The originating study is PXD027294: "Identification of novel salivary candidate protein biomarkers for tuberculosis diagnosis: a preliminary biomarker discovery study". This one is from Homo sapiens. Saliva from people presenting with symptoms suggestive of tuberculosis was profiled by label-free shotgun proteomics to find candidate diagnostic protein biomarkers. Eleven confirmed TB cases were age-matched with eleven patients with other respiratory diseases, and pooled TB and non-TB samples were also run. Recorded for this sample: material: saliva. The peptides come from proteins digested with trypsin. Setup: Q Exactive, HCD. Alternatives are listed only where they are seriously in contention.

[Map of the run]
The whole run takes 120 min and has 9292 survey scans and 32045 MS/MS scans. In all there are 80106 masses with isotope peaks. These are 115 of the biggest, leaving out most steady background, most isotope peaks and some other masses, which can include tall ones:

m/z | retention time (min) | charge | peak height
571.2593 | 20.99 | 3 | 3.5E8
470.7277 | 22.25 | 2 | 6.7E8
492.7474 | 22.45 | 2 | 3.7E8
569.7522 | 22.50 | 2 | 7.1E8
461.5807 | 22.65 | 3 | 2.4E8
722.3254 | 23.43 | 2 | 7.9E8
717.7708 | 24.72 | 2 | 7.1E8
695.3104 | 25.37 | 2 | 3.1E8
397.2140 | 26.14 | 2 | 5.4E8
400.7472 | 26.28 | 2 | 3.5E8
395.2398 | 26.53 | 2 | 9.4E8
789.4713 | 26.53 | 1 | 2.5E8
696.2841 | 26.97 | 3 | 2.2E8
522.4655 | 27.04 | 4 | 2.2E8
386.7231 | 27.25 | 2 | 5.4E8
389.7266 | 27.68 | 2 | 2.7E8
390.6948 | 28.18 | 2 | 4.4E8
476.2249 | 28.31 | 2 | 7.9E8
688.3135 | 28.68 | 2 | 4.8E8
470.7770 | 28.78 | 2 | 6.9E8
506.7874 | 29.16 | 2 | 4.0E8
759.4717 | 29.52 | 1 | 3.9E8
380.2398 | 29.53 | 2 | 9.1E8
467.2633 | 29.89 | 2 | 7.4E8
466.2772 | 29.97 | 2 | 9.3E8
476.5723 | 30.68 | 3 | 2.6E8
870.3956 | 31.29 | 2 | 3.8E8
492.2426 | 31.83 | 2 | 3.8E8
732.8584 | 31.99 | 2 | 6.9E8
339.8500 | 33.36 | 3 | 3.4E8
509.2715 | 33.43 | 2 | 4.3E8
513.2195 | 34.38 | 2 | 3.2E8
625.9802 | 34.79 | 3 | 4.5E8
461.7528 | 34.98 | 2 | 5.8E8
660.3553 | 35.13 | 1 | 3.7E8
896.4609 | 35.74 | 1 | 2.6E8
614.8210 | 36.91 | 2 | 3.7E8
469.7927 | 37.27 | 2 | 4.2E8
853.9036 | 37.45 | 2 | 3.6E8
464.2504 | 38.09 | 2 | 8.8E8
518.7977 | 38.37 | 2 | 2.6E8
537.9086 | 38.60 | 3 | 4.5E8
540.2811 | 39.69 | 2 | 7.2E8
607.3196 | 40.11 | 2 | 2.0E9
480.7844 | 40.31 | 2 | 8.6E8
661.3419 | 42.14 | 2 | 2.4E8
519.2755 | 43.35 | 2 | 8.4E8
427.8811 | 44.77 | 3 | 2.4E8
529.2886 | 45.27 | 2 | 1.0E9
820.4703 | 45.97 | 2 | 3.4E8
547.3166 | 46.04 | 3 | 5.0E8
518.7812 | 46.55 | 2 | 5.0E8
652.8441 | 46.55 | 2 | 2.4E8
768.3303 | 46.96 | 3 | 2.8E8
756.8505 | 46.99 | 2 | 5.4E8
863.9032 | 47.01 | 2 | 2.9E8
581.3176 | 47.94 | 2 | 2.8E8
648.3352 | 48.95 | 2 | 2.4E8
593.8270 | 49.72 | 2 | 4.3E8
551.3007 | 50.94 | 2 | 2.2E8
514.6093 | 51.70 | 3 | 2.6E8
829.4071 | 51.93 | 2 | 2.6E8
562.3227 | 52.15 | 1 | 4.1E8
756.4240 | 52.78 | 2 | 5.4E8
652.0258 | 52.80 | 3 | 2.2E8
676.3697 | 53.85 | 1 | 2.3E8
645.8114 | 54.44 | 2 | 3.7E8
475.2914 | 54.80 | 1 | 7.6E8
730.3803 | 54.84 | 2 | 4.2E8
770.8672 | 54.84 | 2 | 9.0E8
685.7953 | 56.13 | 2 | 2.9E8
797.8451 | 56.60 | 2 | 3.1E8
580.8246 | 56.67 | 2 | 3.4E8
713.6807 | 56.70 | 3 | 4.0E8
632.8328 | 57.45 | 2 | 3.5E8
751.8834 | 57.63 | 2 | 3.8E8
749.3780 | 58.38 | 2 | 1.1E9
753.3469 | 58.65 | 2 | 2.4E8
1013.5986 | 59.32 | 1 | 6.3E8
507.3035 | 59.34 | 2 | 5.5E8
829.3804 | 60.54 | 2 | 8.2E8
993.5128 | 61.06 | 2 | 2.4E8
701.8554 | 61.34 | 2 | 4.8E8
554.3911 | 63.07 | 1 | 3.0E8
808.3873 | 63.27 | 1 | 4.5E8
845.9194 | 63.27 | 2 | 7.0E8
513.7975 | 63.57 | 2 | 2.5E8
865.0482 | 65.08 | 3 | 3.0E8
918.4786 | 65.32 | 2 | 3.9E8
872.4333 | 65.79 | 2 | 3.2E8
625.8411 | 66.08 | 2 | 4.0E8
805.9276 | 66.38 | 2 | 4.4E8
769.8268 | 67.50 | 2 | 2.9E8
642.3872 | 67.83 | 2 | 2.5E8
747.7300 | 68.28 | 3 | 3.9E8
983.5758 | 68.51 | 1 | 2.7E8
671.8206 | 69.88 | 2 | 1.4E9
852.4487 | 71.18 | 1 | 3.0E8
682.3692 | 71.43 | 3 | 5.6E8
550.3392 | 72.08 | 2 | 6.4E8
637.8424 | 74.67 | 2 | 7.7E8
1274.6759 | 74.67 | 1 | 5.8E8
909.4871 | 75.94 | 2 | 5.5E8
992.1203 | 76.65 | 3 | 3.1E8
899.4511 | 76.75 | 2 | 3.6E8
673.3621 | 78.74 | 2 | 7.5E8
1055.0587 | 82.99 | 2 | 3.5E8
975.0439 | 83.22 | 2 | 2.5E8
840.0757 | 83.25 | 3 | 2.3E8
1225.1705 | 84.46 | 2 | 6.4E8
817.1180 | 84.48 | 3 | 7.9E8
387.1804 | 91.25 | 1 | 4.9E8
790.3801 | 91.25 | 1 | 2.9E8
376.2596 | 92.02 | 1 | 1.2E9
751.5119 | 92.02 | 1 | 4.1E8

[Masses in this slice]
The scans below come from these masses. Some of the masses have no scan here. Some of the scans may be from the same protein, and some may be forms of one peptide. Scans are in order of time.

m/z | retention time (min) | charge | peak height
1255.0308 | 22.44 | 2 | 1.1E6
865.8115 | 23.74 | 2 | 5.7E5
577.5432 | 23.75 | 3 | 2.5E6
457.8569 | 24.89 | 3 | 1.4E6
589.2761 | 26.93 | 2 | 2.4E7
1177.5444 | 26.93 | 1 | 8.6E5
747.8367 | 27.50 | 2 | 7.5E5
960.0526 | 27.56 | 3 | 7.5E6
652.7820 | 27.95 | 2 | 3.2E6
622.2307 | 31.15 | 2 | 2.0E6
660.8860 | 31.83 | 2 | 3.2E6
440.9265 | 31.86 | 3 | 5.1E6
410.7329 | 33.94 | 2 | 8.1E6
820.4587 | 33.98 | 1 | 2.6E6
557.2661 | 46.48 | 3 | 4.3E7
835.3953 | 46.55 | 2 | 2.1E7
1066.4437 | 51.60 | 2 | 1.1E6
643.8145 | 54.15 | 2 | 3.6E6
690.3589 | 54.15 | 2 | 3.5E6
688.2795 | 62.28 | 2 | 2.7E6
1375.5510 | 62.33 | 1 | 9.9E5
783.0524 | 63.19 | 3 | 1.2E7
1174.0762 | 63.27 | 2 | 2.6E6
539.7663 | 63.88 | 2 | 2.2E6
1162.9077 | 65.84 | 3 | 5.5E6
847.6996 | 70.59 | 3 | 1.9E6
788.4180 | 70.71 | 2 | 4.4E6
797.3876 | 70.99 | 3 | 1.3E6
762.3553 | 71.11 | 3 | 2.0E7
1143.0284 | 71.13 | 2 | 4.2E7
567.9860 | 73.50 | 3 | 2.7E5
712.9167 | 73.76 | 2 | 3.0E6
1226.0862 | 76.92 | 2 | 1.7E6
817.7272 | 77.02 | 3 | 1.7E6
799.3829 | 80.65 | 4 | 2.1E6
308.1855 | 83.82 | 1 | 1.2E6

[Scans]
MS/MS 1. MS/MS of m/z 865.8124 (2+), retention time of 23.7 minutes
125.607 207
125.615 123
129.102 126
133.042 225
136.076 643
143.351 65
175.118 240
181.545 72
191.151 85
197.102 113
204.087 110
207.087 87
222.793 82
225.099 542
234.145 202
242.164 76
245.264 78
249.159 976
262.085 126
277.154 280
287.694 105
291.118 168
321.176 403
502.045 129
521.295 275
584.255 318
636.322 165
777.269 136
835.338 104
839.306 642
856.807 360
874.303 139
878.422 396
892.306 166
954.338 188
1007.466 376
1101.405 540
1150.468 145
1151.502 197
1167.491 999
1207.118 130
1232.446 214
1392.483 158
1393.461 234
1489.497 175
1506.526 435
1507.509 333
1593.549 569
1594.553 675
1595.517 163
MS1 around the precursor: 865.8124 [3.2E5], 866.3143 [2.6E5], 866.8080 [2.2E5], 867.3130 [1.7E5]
Peptide matches:
1) HSNC[+57.0215]MFDTC[+57.0215]NC[+57.0215]ER [99%]
Source protein: Mucin-5B (MUC5B, Q9HC84)
Fragment matches: {"y(1) +R": 175.118, "y(6)": 839.306, "y(7) +D": 954.338, "y(8) +F": 1101.405, "y(9) +M": 1232.446, "y(10) +C[+57.0215]": 1392.483, "y(11) +N": 1506.526, "y(12) +S": 1593.549, "b(2) +HS": 225.099, "b(7)": 892.306, "y(11)-NH3": 1489.497, "b(2)-H2O": 207.087, "b(7)-H2O": 874.303, "a(2)": 197.102, "precursor-H2O++": 856.807, "C(cam) immonium": 133.042, "y(12) isotope": 1594.553}

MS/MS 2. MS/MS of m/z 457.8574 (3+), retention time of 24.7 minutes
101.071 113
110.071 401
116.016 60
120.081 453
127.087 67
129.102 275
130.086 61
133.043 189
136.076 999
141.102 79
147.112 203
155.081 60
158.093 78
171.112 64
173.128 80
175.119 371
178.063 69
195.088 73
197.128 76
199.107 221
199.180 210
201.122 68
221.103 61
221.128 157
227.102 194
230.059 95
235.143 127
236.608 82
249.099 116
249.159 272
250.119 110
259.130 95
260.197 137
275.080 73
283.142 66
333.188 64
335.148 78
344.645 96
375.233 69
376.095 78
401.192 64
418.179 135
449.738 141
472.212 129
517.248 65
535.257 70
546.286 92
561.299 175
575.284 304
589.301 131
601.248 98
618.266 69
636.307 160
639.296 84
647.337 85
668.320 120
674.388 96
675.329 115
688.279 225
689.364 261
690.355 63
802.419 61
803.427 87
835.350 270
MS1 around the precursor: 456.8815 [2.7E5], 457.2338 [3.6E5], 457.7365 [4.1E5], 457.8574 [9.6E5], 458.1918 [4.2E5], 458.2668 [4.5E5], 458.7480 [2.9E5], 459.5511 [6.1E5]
Peptide matches:
1) C[+57.0215]NYVFSEHC[+57.0215]R [99%]
Source protein: Mucin-5B (MUC5B, Q9HC84)
Fragment matches: {"y(1) +R": 175.119, "y(2) +C[+57.0215]": 335.148, "y(3) +H": 472.212, "y(3)++": 236.608, "y(4) +E": 601.248, "y(5) +S": 688.279, "y(5)++": 344.645, "y(6) +F": 835.350, "y(6)++": 418.179, "b(2) +C[+57.0215]N": 275.080, "y(1)-NH3": 158.093, "a(1)": 133.043, "H immonium": 110.071, "F immonium": 120.081, "Y immonium": 136.076}

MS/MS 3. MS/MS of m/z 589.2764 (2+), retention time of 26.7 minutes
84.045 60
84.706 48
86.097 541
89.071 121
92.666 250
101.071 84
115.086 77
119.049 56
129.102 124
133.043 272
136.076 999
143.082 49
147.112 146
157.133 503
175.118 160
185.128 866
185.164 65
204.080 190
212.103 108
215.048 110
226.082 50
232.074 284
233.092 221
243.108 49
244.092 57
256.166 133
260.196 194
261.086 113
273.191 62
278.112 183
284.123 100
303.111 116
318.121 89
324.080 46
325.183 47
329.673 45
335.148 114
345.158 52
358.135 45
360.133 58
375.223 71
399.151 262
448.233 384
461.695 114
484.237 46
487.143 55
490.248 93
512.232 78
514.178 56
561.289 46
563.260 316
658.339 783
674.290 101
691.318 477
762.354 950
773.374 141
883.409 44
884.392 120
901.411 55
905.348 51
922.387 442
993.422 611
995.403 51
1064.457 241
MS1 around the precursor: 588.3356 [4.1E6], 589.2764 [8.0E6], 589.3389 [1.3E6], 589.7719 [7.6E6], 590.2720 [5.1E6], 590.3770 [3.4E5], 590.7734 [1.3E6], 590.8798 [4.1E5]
Peptide matches:
1) LAAC[+57.0215]AQDLC[+57.0215]R [99%]
Source protein: Mucin-5B (MUC5B, Q9HC84)
Fragment matches: {"y(1) +R": 175.118, "y(2) +C[+57.0215]": 335.148, "y(3) +L": 448.233, "y(4) +D": 563.260, "y(5) +Q": 691.318, "y(6) +A": 762.354, "y(7) +C[+57.0215]": 922.387, "y(7)++": 461.695, "y(8) +A": 993.422, "y(9) +A": 1064.457, "b(2) +LA": 185.128, "b(3) +A": 256.166, "y(2)-NH3": 318.121, "y(5)-NH3": 674.290, "a(2)": 157.133, "internal-AA-CO": 115.086, "internal-AA": 143.082, "internal-AC[+57.0215]-CO": 204.080, "internal-AC[+57.0215]": 232.074, "internal-QD": 244.092, "internal-AAC[+57.0215]": 303.111, "internal-C[+57.0215]AQ": 360.133, "Q-NH3 immonium": 84.045, "L/I immonium": 86.097, "Q immonium": 101.071, "C(cam) immonium": 133.043}

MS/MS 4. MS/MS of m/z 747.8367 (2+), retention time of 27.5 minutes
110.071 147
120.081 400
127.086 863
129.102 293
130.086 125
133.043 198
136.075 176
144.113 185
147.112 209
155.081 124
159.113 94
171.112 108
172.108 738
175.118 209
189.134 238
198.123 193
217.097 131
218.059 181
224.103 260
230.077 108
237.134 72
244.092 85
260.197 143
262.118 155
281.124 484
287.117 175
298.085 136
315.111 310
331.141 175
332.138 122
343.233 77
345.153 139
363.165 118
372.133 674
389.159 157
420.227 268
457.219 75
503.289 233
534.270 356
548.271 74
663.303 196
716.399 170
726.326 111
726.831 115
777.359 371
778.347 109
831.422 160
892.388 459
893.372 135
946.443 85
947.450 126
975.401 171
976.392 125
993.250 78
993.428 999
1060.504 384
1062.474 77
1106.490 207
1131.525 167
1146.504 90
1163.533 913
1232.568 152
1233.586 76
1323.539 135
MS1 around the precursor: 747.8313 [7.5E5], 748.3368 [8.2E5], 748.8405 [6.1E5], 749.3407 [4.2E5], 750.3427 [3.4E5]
Peptide matches:
1) K[+43.0058]C[+57.0215]GLTDNENC[+57.0215]LK [85%]
2) something unlisted [15%]
Source protein: Mucin-5B (MUC5B, Q9HC84)
Fragment matches: {"y(1) +K": 147.112, "y(2) +L": 260.197, "y(3) +C[+57.0215]": 420.227, "y(4) +N": 534.270, "y(6) +NE": 777.359, "y(7) +D": 892.388, "y(8) +T": 993.428, "y(10) +GL": 1163.533, "b(2) +K[+43.0058]C[+57.0215]": 332.138, "b(3) +G": 389.159, "y(1)-H2O": 129.102, "y(1)-NH3": 130.086, "y(10)-NH3": 1146.504, "b(2)-NH3": 315.111, "b(3)-NH3": 372.133, "a(1)": 144.113, "internal-GL": 171.112, "internal-C[+57.0215]G": 218.059, "internal-DN": 230.077, "internal-NE": 244.092, "internal-C[+57.0215]GL": 331.141, "C(cam) immonium": 133.043}

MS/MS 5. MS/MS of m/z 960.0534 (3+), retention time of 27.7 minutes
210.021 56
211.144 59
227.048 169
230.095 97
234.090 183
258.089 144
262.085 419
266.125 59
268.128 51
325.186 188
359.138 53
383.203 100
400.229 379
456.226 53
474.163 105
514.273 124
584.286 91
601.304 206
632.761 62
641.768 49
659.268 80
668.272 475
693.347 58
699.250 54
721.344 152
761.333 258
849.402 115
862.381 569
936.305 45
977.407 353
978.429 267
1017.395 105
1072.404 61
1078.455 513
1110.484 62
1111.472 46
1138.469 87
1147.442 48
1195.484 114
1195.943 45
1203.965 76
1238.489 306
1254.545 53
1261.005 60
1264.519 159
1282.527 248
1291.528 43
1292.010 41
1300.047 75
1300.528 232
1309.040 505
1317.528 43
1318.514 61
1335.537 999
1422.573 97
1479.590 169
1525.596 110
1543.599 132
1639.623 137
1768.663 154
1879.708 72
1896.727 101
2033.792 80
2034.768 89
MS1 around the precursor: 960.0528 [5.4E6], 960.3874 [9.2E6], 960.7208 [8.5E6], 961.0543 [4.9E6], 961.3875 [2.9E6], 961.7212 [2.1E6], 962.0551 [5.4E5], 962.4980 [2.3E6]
Peptide matches:
1) TC[+57.0215]PLNMQHQEC[+57.0215]GSPC[+57.0215]TDTC[+57.0215]SNPQR [99%]
Source protein: Mucin-5B (MUC5B, Q9HC84)
Fragment matches: {"y(3) +PQR": 400.229, "y(4) +N": 514.273, "y(5) +S": 601.304, "y(6) +C[+57.0215]": 761.333, "y(7) +T": 862.381, "y(8) +D": 977.407, "y(9) +T": 1078.455, "y(10) +C[+57.0215]": 1238.489, "y(11) +P": 1335.537, "y(11)++": 668.272, "y(12) +S": 1422.573, "y(13) +G": 1479.590, "y(14) +C[+57.0215]": 1639.623, "y(15) +E": 1768.663, "y(16) +Q": 1896.727, "y(17) +H": 2033.792, "y(17)++": 1017.395, "y(20)++ +NMQ": 1203.965, "y(22)++ +PL": 1309.040, "b(2) +TC[+57.0215]": 262.085, "b(3) +P": 359.138, "b(9)": 1110.484, "b(13)": 1543.599, "y(3)-NH3": 383.203, "y(11)-H2O": 1317.528, "y(11)-NH3": 1318.514, "y(11)-H2O++": 659.268, "y(16)-NH3": 1879.708, "y(22)-NH3++": 1300.528, "b(13)-H2O": 1525.596, "a(2)": 234.090, "internal-PL": 211.144, "internal-C[+57.0215]P-CO": 230.095, "internal-C[+57.0215]P": 258.089, "internal-QH": 266.125, "internal-PLN": 325.186, "internal-PLNM": 456.226, "internal-PC[+57.0215]TD": 474.163, "internal-PLNMQ": 584.286, "internal-PLNMQH": 721.344}

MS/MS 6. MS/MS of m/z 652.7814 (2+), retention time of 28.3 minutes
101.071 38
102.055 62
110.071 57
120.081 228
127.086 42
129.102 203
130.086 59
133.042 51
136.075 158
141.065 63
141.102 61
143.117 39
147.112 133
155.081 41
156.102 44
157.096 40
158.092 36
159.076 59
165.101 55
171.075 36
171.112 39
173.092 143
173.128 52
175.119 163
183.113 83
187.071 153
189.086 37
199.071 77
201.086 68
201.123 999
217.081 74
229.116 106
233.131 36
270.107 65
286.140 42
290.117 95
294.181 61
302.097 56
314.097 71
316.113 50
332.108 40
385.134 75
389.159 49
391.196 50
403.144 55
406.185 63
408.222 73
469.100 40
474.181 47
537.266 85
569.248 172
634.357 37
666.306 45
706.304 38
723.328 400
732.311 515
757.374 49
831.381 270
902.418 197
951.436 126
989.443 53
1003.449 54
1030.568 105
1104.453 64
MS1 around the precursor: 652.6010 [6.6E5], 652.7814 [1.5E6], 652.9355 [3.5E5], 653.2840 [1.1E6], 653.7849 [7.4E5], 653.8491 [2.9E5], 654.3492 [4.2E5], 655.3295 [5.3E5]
Peptide matches:
1) AE[+43.9898]GTAVYYC[+57.0215]AR [50%]
2) something unlisted [50%]
Source protein: Probable non-functional immunoglobulin heavy variable 3-38 (IGHV3-38, A0A0C4DH36), if the peptide is right
Fragment matches: {"y(1) +R": 175.119, "y(3) +C[+57.0215]A": 406.185, "y(4) +Y": 569.248, "y(5) +Y": 732.311, "y(6) +V": 831.381, "y(7) +A": 902.418, "b(3) +AE[+43.9898]G": 302.097, "b(4) +T": 403.144, "b(5) +A": 474.181, "y(1)-NH3": 158.092, "y(3)-NH3": 389.159, "b(4)-H2O": 385.134, "a(2)": 217.081, "internal-E[+43.9898]GT-H2O": 314.097, "internal-E[+43.9898]GT": 332.108, "C(cam) immonium": 133.042, "Y immonium": 136.075}

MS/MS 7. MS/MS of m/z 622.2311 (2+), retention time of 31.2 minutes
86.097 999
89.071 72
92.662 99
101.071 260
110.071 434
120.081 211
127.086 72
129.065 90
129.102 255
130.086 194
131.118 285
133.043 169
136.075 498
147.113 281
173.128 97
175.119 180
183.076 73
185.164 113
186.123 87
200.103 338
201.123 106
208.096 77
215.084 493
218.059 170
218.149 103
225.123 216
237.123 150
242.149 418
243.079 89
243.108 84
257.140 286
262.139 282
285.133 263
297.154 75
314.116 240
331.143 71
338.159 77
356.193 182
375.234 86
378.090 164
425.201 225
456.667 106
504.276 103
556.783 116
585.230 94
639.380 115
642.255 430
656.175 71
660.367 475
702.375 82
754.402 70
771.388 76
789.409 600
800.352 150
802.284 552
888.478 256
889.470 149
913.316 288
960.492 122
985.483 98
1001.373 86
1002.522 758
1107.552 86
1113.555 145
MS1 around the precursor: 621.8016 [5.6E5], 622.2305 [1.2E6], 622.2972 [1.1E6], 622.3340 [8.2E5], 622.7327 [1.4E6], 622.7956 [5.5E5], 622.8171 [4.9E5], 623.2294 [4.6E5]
Peptide matches:
1) C[+39.9949]VAQC[+57.0215]GC[+57.0215]YDK [75%]
2) something unlisted [25%]
Source protein: Mucin-5B (MUC5B, Q9HC84), if the peptide is right
Fragment matches: {"y(1) +K": 147.113, "y(2) +D": 262.139, "y(3) +Y": 425.201, "y(4) +C[+57.0215]": 585.230, "y(5) +G": 642.255, "y(6) +C[+57.0215]": 802.284, "y(8) +AQ": 1001.373, "b(2) +C[+39.9949]V": 243.079, "b(3) +A": 314.116, "y(1)-H2O": 129.102, "y(1)-NH3": 130.086, "y(7)-NH3": 913.316, "y(7)-H2O++": 456.667, "a(2)": 215.084, "internal-C[+57.0215]GC[+57.0215]": 378.090, "Q immonium": 101.071, "C(cam) immonium": 133.043, "Y immonium": 136.075}

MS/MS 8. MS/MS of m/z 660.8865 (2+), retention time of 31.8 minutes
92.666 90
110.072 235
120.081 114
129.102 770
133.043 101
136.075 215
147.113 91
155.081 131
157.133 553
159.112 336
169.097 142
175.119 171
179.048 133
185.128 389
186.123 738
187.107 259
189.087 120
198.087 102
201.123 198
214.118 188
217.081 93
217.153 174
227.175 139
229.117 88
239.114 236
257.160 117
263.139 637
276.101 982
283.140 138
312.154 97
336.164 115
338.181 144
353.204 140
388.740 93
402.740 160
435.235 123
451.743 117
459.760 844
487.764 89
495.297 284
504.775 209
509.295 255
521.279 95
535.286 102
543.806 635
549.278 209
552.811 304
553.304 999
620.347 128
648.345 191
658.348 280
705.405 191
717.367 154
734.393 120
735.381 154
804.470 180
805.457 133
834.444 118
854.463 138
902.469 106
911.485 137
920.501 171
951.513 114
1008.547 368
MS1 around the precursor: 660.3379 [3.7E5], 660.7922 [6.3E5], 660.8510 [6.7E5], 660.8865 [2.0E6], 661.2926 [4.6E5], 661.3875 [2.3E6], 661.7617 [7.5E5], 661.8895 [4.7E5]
Peptide matches:
1) LAGKPTHVNVSVV [95%]
Source protein: Isoform 1 of Immunoglobulin heavy constant alpha 1 (IGHA1, P01876-1) (or a close relative)
Fragment matches: {"y(2) +VV": 217.153, "y(8)": 854.463, "y(9) +P": 951.513, "b(2) +LA": 185.128, "b(7)": 705.405, "b(7)++": 353.204, "b(8) +V": 804.470, "b(8)++": 402.740, "b(9)++ +N": 459.760, "b(10)++ +V": 509.295, "b(11)++ +S": 552.811, "b(11)-H2O++": 543.806, "a(2)": 157.133, "internal-AGK": 257.160, "internal-PTH": 336.164, "internal-THV": 338.181, "internal-PTHV": 435.235, "internal-PTHVN": 549.278, "internal-PTHVNV": 648.345, "H immonium": 110.072}

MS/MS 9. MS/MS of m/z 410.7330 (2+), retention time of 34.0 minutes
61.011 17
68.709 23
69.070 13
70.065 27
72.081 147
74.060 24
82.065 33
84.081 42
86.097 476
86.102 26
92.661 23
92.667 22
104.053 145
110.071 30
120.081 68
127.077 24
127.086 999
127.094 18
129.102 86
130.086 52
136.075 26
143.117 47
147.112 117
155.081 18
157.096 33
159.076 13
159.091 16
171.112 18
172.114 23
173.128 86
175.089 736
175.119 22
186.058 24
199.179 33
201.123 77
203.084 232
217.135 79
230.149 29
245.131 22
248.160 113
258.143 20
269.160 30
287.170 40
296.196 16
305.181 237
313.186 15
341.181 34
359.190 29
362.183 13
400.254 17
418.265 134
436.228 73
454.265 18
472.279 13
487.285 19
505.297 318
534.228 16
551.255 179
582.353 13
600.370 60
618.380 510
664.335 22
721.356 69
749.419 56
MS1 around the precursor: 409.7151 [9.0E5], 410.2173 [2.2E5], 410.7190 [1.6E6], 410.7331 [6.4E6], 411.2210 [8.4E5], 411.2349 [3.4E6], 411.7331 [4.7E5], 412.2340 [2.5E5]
Peptide matches:
1) AMLSLGTK [99%]
Source protein: Alpha-1-antitrypsin (SERPINA1, P01009) (or a close relative)
Fragment matches: {"y(1) +K": 147.112, "y(2) +T": 248.160, "y(3) +G": 305.181, "y(4) +L": 418.265, "y(5) +S": 505.297, "y(6) +L": 618.380, "y(7) +M": 749.419, "b(2) +AM": 203.084, "y(1)-H2O": 129.102, "y(1)-NH3": 130.086, "y(2)-H2O": 230.149, "y(3)-H2O": 287.170, "y(4)-H2O": 400.254, "y(4)-NH3++": 201.123, "y(5)-H2O": 487.285, "y(6)-H2O": 600.370, "a(2)": 175.089, "internal-LG-CO": 143.117, "internal-GT": 159.076, "internal-LG": 171.112, "internal-ML-CO": 217.135, "internal-ML": 245.131, "internal-SLG": 258.143, "internal-SLGT": 359.190, "T immonium": 74.060, "K-NH3 immonium": 84.081, "L/I immonium": 86.097, "M immonium": 104.053}

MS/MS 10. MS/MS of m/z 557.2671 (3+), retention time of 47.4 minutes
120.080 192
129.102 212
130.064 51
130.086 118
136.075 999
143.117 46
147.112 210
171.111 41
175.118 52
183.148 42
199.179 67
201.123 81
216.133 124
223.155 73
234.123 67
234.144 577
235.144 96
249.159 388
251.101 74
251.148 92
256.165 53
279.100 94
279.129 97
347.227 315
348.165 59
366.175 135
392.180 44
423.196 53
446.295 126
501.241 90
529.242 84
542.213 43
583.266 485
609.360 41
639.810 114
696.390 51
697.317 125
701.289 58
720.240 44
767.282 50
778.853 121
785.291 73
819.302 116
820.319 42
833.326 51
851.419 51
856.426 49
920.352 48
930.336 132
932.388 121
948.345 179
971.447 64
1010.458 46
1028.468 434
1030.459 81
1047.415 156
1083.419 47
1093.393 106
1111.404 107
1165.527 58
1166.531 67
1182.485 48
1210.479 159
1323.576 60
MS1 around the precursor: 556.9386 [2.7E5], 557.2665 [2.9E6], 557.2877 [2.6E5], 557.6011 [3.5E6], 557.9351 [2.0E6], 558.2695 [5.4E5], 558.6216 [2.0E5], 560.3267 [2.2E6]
Peptide matches:
1) LYDLHGDC[+57.0215]SYVLSK [99%]
Source protein: Mucin-5B (MUC5B, Q9HC84)
Fragment matches: {"y(1) +K": 147.112, "y(2) +S": 234.144, "y(3) +L": 347.227, "y(4) +V": 446.295, "y(5) +Y": 609.360, "y(6) +S": 696.390, "y(7) +C[+57.0215]": 856.426, "y(8) +D": 971.447, "y(9) +G": 1028.468, "y(10) +H": 1165.527, "y(10)++": 583.266, "y(11)++ +L": 639.810, "y(12)++ +D": 697.317, "y(13)++ +Y": 778.853, "b(3) +LYD": 392.180, "y(1)-H2O": 129.102, "y(1)-NH3": 130.086, "y(2)-H2O": 216.133, "y(9)-H2O": 1010.458, "a(2)": 249.159, "internal-LS": 201.123, "internal-LH-CO": 223.155, "internal-SY": 251.101, "internal-LH": 251.148, "internal-DLH": 366.175, "internal-DLHG": 423.196, "internal-YDLH": 529.242, "Y immonium": 136.075, "y(10) isotope": 1166.531}

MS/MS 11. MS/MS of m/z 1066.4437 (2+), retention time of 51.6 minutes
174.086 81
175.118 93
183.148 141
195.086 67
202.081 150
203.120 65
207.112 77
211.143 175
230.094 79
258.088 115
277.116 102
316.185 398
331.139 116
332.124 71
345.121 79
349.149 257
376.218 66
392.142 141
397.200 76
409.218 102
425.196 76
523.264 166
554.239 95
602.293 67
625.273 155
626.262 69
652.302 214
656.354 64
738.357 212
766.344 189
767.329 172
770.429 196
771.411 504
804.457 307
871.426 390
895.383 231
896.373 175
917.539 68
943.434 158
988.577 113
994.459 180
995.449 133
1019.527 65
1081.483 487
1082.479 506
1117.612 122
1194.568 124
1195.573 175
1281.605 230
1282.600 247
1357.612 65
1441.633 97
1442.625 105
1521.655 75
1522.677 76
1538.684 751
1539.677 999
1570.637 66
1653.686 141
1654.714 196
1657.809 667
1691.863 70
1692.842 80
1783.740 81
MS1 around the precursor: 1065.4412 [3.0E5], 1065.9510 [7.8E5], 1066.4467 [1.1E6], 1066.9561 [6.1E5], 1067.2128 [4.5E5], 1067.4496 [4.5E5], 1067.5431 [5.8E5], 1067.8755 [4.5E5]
Peptide matches:
1) NSFEDPC[+57.0215]SLSVEN[+0.9840]ENYAR [90%]
Source protein: Mucin-5B (MUC5B, Q9HC84)
Fragment matches: {"y(1) +R": 175.118, "y(3) +YA": 409.218, "y(4) +N": 523.264, "y(5) +E": 652.302, "y(6) +N[+0.9840]": 767.329, "y(7) +E": 896.373, "y(8) +V": 995.449, "y(9) +S": 1082.479, "y(10) +L": 1195.573, "y(11) +S": 1282.600, "y(12) +C[+57.0215]": 1442.625, "y(13) +P": 1539.677, "y(14) +D": 1654.714, "y(15) +E": 1783.740, "b(2) +NS": 202.081, "b(3) +F": 349.149, "y(13)-H2O": 1521.655, "y(13)-NH3": 1522.677, "b(3)-H2O": 331.139, "b(3)-NH3": 332.124, "a(2)": 174.086, "internal-PC[+57.0215]S": 345.121, "internal-FED": 392.142}

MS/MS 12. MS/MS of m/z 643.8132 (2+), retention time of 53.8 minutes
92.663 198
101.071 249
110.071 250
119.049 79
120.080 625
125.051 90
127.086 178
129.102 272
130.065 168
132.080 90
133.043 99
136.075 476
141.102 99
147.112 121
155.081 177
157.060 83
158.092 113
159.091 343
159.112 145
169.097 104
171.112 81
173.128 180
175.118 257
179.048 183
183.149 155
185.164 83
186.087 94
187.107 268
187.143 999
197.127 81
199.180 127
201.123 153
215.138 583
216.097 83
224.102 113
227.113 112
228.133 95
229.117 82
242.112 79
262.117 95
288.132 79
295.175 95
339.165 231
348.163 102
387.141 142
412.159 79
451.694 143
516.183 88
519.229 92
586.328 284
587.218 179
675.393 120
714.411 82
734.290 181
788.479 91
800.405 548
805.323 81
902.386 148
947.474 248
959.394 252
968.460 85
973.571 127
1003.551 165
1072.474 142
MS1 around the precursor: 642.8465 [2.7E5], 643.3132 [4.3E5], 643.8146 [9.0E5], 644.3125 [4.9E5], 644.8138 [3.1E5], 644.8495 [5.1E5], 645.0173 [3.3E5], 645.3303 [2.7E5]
Peptide matches:
1) TLLGPAFAEC[+57.0215]HA [99%]
Source protein: Mucin-5B (MUC5B, Q9HC84)
Fragment matches: {"y(2) +HA": 227.113, "y(3) +C[+57.0215]": 387.141, "y(4) +E": 516.183, "y(5) +A": 587.218, "y(6) +F": 734.290, "y(7) +A": 805.323, "y(8) +P": 902.386, "y(8)++": 451.694, "y(9) +G": 959.394, "y(10) +L": 1072.474, "b(2) +TL": 215.138, "b(2)-H2O": 197.127, "a(2)": 187.143, "H immonium": 110.071, "F immonium": 120.080, "C(cam) immonium": 133.043}

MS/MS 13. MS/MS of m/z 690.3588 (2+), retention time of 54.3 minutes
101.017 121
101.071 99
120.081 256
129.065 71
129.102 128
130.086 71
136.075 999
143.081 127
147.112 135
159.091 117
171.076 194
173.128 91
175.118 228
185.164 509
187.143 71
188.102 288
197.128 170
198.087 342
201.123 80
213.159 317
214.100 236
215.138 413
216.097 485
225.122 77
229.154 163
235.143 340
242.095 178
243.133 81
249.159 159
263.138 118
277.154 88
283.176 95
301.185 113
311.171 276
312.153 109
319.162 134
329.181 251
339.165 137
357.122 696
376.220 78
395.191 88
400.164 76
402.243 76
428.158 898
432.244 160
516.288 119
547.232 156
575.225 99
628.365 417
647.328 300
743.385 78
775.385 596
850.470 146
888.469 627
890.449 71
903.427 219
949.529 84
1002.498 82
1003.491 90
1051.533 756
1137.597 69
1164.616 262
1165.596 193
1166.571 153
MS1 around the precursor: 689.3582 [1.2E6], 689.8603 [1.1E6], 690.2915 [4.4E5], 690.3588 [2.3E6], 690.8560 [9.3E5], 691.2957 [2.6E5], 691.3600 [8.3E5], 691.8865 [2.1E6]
Peptide matches:
1) NTLYLQMNNLR [99%]
Source protein: Probable non-functional immunoglobulin heavy variable 3-38 (IGHV3-38, A0A0C4DH36)
Fragment matches: {"y(1) +R": 175.118, "y(3) +NL": 402.243, "y(4) +N": 516.288, "y(5) +M": 647.328, "y(6) +Q": 775.385, "y(7) +L": 888.469, "y(8) +Y": 1051.533, "y(9) +L": 1164.616, "b(2) +NT": 216.097, "b(3) +L": 329.181, "b(2)-H2O": 198.087, "b(3)-H2O": 311.171, "b(3)-NH3": 312.153, "a(2)": 188.102, "a(3)": 301.185, "internal-TL-CO": 187.143, "internal-TL-H2O": 197.128, "internal-TL": 215.138, "internal-LY-CO": 249.159, "internal-LY": 277.154, "Q immonium": 101.071, "Y immonium": 136.075}

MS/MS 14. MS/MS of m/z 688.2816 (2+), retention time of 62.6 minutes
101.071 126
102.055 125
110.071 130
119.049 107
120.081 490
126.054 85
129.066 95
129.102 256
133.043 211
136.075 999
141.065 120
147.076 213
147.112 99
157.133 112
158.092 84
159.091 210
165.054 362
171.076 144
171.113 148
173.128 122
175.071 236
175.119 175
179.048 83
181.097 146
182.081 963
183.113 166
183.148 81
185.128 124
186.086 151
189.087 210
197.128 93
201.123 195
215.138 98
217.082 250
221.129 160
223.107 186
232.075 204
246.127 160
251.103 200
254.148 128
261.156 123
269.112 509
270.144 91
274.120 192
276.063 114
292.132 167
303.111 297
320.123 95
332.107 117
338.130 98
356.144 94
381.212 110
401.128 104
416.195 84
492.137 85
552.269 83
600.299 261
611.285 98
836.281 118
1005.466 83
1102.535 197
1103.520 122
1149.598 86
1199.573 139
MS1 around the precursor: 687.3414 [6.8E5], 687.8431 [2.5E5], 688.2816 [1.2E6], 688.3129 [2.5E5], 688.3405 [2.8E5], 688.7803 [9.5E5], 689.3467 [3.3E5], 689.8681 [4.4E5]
Peptide matches:
1) SEDC[+57.0215]LC[+57.0215]AALSSY [99%]
Source protein: Mucin-5B (MUC5B, Q9HC84) (or a close relative)
Fragment matches: {"y(1) +Y": 182.081, "y(2) +S": 269.112, "y(3) +S": 356.144, "b(2) +SE": 217.082, "b(3) +D": 332.107, "b(4) +C[+57.0215]": 492.137, "b(7) +LC[+57.0215]A": 836.281, "y(2)-H2O": 251.103, "y(3)-H2O": 338.130, "a(2)": 189.087, "internal-C[+57.0215]AA": 303.111, "internal-LC[+57.0215]AA": 416.195, "E immonium": 102.055, "C(cam) immonium": 133.043, "Y immonium": 136.075}

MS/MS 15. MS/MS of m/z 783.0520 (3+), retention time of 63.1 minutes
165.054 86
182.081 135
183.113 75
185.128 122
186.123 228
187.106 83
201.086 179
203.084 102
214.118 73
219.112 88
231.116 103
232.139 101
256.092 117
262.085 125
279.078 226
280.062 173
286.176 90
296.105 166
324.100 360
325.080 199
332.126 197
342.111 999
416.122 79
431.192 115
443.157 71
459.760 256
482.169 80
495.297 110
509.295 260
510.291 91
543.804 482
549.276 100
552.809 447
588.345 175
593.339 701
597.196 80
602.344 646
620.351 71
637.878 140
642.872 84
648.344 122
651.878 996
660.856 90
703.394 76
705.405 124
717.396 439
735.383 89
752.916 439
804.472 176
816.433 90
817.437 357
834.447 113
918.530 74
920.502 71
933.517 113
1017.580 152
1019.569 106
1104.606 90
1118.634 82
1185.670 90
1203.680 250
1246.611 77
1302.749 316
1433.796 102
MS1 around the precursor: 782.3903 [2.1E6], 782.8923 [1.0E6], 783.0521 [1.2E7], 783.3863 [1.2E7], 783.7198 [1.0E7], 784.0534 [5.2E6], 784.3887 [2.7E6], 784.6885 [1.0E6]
Against scan 8, the neutral mass is about 1026.38 Da heavier. The peaks in common include that scan's b(2), b(7), b(8), b(9)++, b(10)++ and b(11)++.
Peptide matches:
1) LAGKPTHVNVSVVMAEVDGTC[+57.0215]Y [99%]
Source protein: Isoform 1 of Immunoglobulin heavy constant alpha 1 (IGHA1, P01876-1)
Fragment matches: {"y(1) +Y": 182.081, "y(2) +C[+57.0215]": 342.111, "y(3) +T": 443.157, "b(2) +LA": 185.128, "b(7)": 705.405, "b(8) +V": 804.472, "b(9)++ +N": 459.760, "b(10) +V": 1017.580, "b(10)++": 509.295, "b(11) +S": 1104.606, "b(11)++": 552.809, "b(12) +V": 1203.680, "b(12)++": 602.344, "b(13) +V": 1302.749, "b(13)++": 651.878, "b(14) +M": 1433.796, "b(14)++": 717.396, "b(15)++ +A": 752.916, "b(16)++ +E": 817.437, "y(2)-H2O": 324.100, "y(4)-H2O": 482.169, "y(5)-H2O": 597.196, "b(11)-H2O++": 543.804, "b(12)-H2O": 1185.670, "b(12)-H2O++": 593.339, "b(13)-H2O++": 642.872, "internal-GK": 186.123, "internal-VS": 187.106, "internal-AE": 201.086, "internal-MA": 203.084, "internal-VN": 214.118, "internal-VM": 231.116, "internal-TC[+57.0215]": 262.085, "internal-VSV": 286.176, "internal-MAE": 332.126, "internal-VMAE": 431.192, "internal-PTHVN": 549.276, "internal-PTHVNV": 648.344}

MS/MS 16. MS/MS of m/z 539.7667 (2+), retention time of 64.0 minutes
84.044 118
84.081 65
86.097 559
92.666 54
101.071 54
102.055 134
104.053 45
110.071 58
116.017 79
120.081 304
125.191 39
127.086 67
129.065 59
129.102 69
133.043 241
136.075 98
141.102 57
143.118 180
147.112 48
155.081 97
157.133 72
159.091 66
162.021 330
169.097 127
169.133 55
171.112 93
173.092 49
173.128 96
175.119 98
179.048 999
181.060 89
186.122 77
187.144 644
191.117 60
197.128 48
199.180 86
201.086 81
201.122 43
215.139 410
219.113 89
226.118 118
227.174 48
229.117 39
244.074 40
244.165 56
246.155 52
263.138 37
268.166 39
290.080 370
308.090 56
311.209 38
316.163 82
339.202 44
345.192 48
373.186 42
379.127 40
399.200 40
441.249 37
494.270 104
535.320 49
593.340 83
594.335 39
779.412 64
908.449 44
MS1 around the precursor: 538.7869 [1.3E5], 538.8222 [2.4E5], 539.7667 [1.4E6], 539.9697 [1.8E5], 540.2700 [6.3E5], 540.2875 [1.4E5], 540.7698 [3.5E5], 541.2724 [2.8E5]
Relative to scan 12, the neutral mass is about 208.09 Da lighter. Recurring here: that scan's b(2). Shifted by that mass: that scan's y(3) to 179.048 (y(1) here), y(4) to 308.090 (y(2) here), y(5) to 379.127 (y(3) here).
Peptide matches:
1) TLLGPAFAEC[+57.0215] [60%]
2) something unlisted [40%]
Source protein: Mucin-5B (MUC5B, Q9HC84), if the peptide is right
Fragment matches: {"y(1) +C[+57.0215]": 179.048, "y(2) +E": 308.090, "y(3) +A": 379.127, "b(2) +TL": 215.139, "y(2)-H2O": 290.080, "b(2)-H2O": 197.128, "b(6)-H2O": 535.320, "a(2)": 187.144, "internal-GP-CO": 127.086, "internal-PA-CO": 141.102, "internal-LG-CO": 143.118, "internal-GP": 155.081, "internal-PA": 169.097, "internal-LG": 171.112, "internal-AE-CO": 173.092, "internal-AF-CO": 191.117, "internal-LL-CO": 199.180, "internal-AE": 201.086, "internal-AF": 219.113, "internal-GPA": 226.118, "internal-LL": 227.174, "internal-LGP": 268.166, "internal-PAF": 316.163, "internal-LGPA": 339.202, "internal-GPAF": 373.186, "E-H2O immonium": 84.044, "L/I immonium": 86.097, "E immonium": 102.055, "F immonium": 120.081, "C(cam) immonium": 133.043}

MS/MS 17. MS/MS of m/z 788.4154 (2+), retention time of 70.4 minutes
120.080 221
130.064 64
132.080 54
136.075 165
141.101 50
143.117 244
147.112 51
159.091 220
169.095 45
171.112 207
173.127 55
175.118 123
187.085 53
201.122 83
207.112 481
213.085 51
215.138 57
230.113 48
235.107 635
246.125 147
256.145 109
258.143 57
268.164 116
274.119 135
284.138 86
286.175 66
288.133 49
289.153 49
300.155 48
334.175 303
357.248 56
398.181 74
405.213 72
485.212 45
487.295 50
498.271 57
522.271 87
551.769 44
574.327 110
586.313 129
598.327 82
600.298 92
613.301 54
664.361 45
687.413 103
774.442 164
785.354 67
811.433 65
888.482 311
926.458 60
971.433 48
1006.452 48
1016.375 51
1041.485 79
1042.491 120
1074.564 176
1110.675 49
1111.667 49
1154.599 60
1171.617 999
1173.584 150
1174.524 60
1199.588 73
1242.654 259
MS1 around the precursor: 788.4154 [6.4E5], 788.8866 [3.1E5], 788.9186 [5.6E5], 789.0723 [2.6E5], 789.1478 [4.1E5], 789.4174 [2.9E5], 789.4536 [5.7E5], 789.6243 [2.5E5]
Peptide matches:
1) SFVAPWNSLSLAQR [99%]
Source protein: Metalloproteinase inhibitor 1 (TIMP1, P01033)
Fragment matches: {"y(1) +R": 175.118, "y(4) +LAQ": 487.295, "y(5) +S": 574.327, "y(6) +L": 687.413, "y(7) +S": 774.442, "y(8) +N": 888.482, "y(9) +W": 1074.564, "y(10) +P": 1171.617, "y(10)++": 586.313, "y(11) +A": 1242.654, "b(2) +SF": 235.107, "b(3) +V": 334.175, "b(4) +A": 405.213, "y(10)-NH3": 1154.599, "b(7)-NH3": 785.354, "a(2)": 207.112, "internal-AP-CO": 141.101, "internal-VA-CO": 143.117, "internal-AP": 169.095, "internal-VA": 171.112, "internal-SL-CO": 173.127, "internal-SL": 201.122, "internal-PW-CO": 256.145, "internal-VAP": 268.164, "internal-PW": 284.138, "internal-PWN": 398.181, "internal-PWNS": 485.212, "F immonium": 120.080, "W immonium": 159.091}

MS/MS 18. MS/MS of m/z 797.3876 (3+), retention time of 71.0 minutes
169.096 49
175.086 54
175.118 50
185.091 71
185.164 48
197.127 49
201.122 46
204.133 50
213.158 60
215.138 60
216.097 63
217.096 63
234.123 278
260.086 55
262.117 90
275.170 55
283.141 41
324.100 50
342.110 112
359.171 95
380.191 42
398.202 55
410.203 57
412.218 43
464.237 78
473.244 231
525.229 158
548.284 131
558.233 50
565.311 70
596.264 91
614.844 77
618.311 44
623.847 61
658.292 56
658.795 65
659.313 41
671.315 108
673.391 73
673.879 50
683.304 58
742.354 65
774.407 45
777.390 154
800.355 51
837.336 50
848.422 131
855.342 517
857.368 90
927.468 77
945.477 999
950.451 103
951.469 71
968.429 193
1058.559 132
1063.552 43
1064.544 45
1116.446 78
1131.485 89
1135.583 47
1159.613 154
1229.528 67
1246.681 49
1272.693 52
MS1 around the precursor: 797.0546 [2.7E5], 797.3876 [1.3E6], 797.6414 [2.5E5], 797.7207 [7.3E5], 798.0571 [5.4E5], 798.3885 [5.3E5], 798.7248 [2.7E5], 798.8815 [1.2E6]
Peptide matches:
1) LAGK[+43.0058]PTHVNVSVVMAEVDGTC[+57.0215]Y [15%]
2) [+43.0058]-LAGKPTHVNVSVVMAEVDGTC[+57.0215]Y [15%]
3) something unlisted [70%]
Source protein: Isoform 1 of Immunoglobulin heavy constant alpha 1 (IGHA1, P01876-1), if the peptide is right
Fragment matches, assuming the first: {"y(2) +C[+57.0215]Y": 342.110, "b(12)": 1246.681, "b(12)++": 623.847, "b(13)++ +V": 673.391, "b(15)++ +MA": 774.407, "y(2)-H2O": 324.100, "b(11)-H2O++": 565.311, "b(12)-H2O++": 614.844}

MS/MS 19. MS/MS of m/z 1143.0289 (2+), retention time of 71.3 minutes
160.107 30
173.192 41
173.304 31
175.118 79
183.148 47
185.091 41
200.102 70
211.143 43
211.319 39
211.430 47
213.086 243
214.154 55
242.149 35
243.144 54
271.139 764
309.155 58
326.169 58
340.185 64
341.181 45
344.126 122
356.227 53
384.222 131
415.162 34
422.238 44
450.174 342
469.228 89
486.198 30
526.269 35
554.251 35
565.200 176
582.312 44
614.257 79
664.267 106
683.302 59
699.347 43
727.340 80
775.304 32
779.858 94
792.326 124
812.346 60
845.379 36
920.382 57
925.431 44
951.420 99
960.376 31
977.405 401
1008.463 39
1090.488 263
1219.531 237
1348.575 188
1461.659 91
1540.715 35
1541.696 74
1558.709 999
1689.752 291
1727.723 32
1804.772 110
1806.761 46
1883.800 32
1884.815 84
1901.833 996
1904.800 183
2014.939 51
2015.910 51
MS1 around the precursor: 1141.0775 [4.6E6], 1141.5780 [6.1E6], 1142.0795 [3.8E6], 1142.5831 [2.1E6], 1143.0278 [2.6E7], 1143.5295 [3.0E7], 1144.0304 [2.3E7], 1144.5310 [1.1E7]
Peptide matches:
1) AAQLPDMPLEELGQQVDC[+57.0215]DR [99%]
Source protein: Mucin-5B (MUC5B, Q9HC84)
Fragment matches: {"y(1) +R": 175.118, "y(3) +C[+57.0215]D": 450.174, "y(4) +D": 565.200, "y(5) +V": 664.267, "y(6) +Q": 792.326, "y(7) +Q": 920.382, "y(8) +G": 977.405, "y(9) +L": 1090.488, "y(10) +E": 1219.531, "y(11) +E": 1348.575, "y(12) +L": 1461.659, "y(13) +P": 1558.709, "y(13)++": 779.858, "y(14) +M": 1689.752, "y(14)++": 845.379, "y(15) +D": 1804.772, "y(16) +P": 1901.833, "y(16)++": 951.420, "b(3) +AAQ": 271.139, "b(4) +L": 384.222, "b(7) +PDM": 727.340, "y(6)-NH3": 775.304, "y(8)-NH3": 960.376, "y(13)-NH3": 1541.696, "y(16)-H2O": 1883.800, "y(16)-NH3": 1884.815, "a(3)": 243.144, "a(4)": 356.227, "a(7)": 699.347, "internal-LP-CO": 183.148, "internal-PD-CO": 185.091, "internal-AQ": 200.102, "internal-LP": 211.143, "internal-PD": 213.086, "internal-QL-CO": 214.154, "internal-QL": 242.149, "internal-LPD": 326.169, "internal-PLE": 340.185, "internal-PDM": 344.126, "internal-PLEE": 469.228, "internal-PLEEL": 582.312, "internal-PDMPLE": 683.302}

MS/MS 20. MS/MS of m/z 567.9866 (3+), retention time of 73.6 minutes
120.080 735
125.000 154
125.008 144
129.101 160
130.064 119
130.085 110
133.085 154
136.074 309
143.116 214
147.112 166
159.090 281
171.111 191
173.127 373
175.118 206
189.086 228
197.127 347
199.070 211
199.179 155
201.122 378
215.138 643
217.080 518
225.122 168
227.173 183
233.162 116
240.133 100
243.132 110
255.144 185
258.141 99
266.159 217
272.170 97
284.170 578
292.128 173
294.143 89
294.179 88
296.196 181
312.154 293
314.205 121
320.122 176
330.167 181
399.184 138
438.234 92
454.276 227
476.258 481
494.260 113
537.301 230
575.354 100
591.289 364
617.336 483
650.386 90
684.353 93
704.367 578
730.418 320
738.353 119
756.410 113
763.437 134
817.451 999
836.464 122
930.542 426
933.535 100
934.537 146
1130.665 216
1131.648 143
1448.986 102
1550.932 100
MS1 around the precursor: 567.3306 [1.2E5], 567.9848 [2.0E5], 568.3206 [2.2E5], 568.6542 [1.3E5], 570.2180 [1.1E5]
Peptide matches:
1) ELSELSLLSLYGIHK [99%]
Source protein: Prostatic acid phosphatase (ACP3, P15309)
Fragment matches: {"y(1) +K": 147.112, "y(2) +H": 284.170, "y(4) +GI": 454.276, "y(5) +Y": 617.336, "y(6) +L": 730.418, "y(7) +S": 817.451, "y(8) +L": 930.542, "y(10) +SL": 1130.665, "b(2) +EL": 243.132, "b(3) +S": 330.167, "y(1)-H2O": 129.101, "y(1)-NH3": 130.085, "y(2)-H2O": 266.159, "b(2)-H2O": 225.122, "b(3)-H2O": 312.154, "a(2)": 215.138, "internal-LSL-H2O": 296.196, "internal-LSL": 314.205, "Y immonium": 136.074}

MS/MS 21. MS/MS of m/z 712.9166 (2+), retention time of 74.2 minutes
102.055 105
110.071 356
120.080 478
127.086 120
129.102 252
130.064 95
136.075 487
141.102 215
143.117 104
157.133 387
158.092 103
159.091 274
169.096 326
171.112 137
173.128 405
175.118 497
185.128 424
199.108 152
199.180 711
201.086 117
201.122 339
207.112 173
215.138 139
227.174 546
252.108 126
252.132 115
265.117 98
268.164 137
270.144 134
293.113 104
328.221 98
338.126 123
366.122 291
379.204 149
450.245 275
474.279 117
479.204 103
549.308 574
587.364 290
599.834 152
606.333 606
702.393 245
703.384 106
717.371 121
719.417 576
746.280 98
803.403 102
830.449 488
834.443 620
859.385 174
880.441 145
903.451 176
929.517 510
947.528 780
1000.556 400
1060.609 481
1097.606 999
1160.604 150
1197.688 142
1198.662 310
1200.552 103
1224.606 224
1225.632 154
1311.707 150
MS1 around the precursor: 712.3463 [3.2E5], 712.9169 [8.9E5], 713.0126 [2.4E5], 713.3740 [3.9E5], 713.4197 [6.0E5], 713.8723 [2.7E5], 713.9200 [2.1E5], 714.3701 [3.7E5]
Peptide matches:
1) LLTPAVQDLWLR [99%]
Source protein: Immunoglobulin delta heavy chain (P0DOX3) (or a close relative)
Fragment matches: {"y(1) +R": 175.118, "y(3) +WL": 474.279, "y(4) +L": 587.364, "y(5) +D": 702.393, "y(6) +Q": 830.449, "y(7) +V": 929.517, "y(8) +A": 1000.556, "y(9) +P": 1097.606, "y(9)++": 549.308, "y(10) +T": 1198.662, "y(10)++": 599.834, "b(2) +LL": 227.174, "b(3) +T": 328.221, "y(1)-NH3": 158.092, "a(2)": 199.180, "internal-TPA-H2O": 252.132, "internal-PAV": 268.164, "internal-TPA": 270.144, "W immonium": 159.091}

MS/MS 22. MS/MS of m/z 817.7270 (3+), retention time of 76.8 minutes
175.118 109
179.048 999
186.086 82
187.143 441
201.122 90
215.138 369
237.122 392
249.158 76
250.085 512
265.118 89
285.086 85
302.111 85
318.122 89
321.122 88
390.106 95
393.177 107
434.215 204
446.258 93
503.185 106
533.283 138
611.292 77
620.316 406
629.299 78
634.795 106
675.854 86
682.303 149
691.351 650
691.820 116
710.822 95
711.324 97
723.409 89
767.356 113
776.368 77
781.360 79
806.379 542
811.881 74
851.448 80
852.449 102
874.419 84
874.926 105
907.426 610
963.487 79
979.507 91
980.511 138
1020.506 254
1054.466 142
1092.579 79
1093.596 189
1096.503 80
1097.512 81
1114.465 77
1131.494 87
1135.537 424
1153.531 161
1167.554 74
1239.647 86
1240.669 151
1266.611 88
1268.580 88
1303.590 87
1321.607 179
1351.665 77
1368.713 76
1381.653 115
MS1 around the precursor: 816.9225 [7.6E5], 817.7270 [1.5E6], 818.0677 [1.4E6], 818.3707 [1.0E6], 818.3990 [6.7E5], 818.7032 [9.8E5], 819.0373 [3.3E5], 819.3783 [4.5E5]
Peptide matches:
1) TLLGPAFAEC[+57.0215]HALVDSTAYLAAC[+57.0215] [90%]
Source protein: Mucin-5B (MUC5B, Q9HC84)
Fragment matches: {"y(1) +C[+57.0215]": 179.048, "y(2) +A": 250.085, "y(3) +A": 321.122, "b(2) +TL": 215.138, "b(13)++": 691.351, "a(2)": 187.143}

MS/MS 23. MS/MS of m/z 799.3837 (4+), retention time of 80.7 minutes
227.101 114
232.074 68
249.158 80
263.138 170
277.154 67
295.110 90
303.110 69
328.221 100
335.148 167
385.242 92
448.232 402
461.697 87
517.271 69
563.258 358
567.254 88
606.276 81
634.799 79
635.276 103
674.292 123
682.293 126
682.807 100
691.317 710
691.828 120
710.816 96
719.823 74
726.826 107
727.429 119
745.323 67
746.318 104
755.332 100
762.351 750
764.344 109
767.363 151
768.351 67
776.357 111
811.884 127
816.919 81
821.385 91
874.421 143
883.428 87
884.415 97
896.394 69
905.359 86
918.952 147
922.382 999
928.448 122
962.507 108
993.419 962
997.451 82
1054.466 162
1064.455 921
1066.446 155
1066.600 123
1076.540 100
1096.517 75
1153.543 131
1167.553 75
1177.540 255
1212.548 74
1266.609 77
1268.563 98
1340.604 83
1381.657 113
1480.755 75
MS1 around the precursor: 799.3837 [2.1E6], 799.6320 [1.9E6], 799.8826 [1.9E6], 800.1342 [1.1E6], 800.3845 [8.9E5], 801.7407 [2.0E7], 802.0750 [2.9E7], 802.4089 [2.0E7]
Compared with scan 22, this peptide measures about 743.35 Da heavier. Moved by the same mass: that scan's y(1) to 922.382 (y(7) here), y(2) to 993.419 (y(8) here), y(3) to 1064.455 (y(9) here).
Peptide matches:
1) TLLGPAFAEC[+57.0215]HALVDSTAYLAAC[+57.0215]AQDLC[+57.0215]R [99%]
Source protein: Mucin-5B (MUC5B, Q9HC84)
Fragment matches: {"y(2) +C[+57.0215]R": 335.148, "y(3) +L": 448.232, "y(4) +D": 563.258, "y(5) +Q": 691.317, "y(6) +A": 762.351, "y(7) +C[+57.0215]": 922.382, "y(7)++": 461.697, "y(8) +A": 993.419, "y(9) +A": 1064.455, "y(10) +L": 1177.540, "y(11) +Y": 1340.604, "b(3) +TLL": 328.221, "b(4) +G": 385.242, "b(12)++": 634.799, "b(14) +LV": 1480.755, "y(5)-NH3": 674.292, "y(6)-NH3": 745.323, "y(7)-NH3": 905.359, "b(17)-H2O++": 883.428, "b(18)-H2O++": 918.952, "internal-AC[+57.0215]": 232.074, "internal-YL-CO": 249.158, "internal-YL": 277.154, "internal-AAC[+57.0215]": 303.110}

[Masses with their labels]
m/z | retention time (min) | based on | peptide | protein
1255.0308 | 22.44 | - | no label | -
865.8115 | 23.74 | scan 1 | HSNC[+57.0215]MFDTC[+57.0215]NC[+57.0215]ER | MUC5B
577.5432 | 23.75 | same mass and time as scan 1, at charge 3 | HSNC[+57.0215]MFDTC[+57.0215]NC[+57.0215]ER | MUC5B
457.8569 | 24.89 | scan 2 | C[+57.0215]NYVFSEHC[+57.0215]R | MUC5B
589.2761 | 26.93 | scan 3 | LAAC[+57.0215]AQDLC[+57.0215]R | MUC5B
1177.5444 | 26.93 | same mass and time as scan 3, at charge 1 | LAAC[+57.0215]AQDLC[+57.0215]R | MUC5B
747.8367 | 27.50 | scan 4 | K[+43.0058]C[+57.0215]GLTDNENC[+57.0215]LK | MUC5B
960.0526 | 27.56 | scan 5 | TC[+57.0215]PLNMQHQEC[+57.0215]GSPC[+57.0215]TDTC[+57.0215]SNPQR | MUC5B
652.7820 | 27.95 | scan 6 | AE[+43.9898]GTAVYYC[+57.0215]AR (uncertain) | IGHV3-38, if the peptide is right
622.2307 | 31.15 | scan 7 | C[+39.9949]VAQC[+57.0215]GC[+57.0215]YDK (uncertain) | MUC5B, if the peptide is right
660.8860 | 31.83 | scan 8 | LAGKPTHVNVSVV | IGHA1 (or a close relative)
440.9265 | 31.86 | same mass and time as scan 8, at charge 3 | LAGKPTHVNVSVV | IGHA1 (or a close relative)
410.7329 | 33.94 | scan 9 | AMLSLGTK | SERPINA1 (or a close relative)
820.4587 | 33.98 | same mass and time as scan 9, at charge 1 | AMLSLGTK | SERPINA1 (or a close relative)
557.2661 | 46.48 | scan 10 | LYDLHGDC[+57.0215]SYVLSK | MUC5B
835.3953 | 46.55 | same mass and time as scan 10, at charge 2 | LYDLHGDC[+57.0215]SYVLSK | MUC5B
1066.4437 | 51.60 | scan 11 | NSFEDPC[+57.0215]SLSVEN[+0.9840]ENYAR | MUC5B
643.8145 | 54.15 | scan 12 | TLLGPAFAEC[+57.0215]HA | MUC5B
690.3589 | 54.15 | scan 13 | NTLYLQMNNLR | IGHV3-38
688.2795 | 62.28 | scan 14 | SEDC[+57.0215]LC[+57.0215]AALSSY | MUC5B (or a close relative)
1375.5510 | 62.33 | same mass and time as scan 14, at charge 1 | SEDC[+57.0215]LC[+57.0215]AALSSY | MUC5B (or a close relative)
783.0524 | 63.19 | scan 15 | LAGKPTHVNVSVVMAEVDGTC[+57.0215]Y | IGHA1
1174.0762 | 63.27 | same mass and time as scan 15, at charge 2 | LAGKPTHVNVSVVMAEVDGTC[+57.0215]Y | IGHA1
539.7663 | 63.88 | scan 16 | TLLGPAFAEC[+57.0215] (uncertain) | MUC5B, if the peptide is right
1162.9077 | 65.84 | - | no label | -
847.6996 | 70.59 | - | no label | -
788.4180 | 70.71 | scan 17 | SFVAPWNSLSLAQR | TIMP1
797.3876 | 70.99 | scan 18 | LAGK[+43.0058]PTHVNVSVVMAEVDGTC[+57.0215]Y (only a guess) | IGHA1, if the peptide is right
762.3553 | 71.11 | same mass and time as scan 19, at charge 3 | AAQLPDMPLEELGQQVDC[+57.0215]DR | MUC5B
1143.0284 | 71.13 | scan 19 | AAQLPDMPLEELGQQVDC[+57.0215]DR | MUC5B
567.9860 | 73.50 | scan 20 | ELSELSLLSLYGIHK | ACP3
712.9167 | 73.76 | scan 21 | LLTPAVQDLWLR | Immunoglobulin delta heavy chain (P0DOX3) (or a close relative)
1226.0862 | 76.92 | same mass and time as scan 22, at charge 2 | TLLGPAFAEC[+57.0215]HALVDSTAYLAAC[+57.0215] | MUC5B
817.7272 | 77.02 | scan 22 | TLLGPAFAEC[+57.0215]HALVDSTAYLAAC[+57.0215] | MUC5B
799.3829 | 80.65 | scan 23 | TLLGPAFAEC[+57.0215]HALVDSTAYLAAC[+57.0215]AQDLC[+57.0215]R | MUC5B
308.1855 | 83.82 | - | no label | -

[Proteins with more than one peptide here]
- Scans 1, 2, 3, 4, 5, 10, 11, 12, 14, 19, 22 and 23: 12 peptides of Mucin-5B (MUC5B, Q9HC84). These scans cover residues 99-108, 265-293, 328-351, 440-453, 468-479, 602-619, 645-669 and 1382-1401 of its 5762 residues. 1 of the peptides could also come from a close relative. Scans 7 and 16 may belong here too.
- Scans 8 and 15: 2 peptides of Isoform 1 of Immunoglobulin heavy constant alpha 1 (IGHA1, P01876-1). These scans cover residues 332-353 of its 353 residues. 1 of the peptides could also come from a close relative. Scan 18 may belong here too.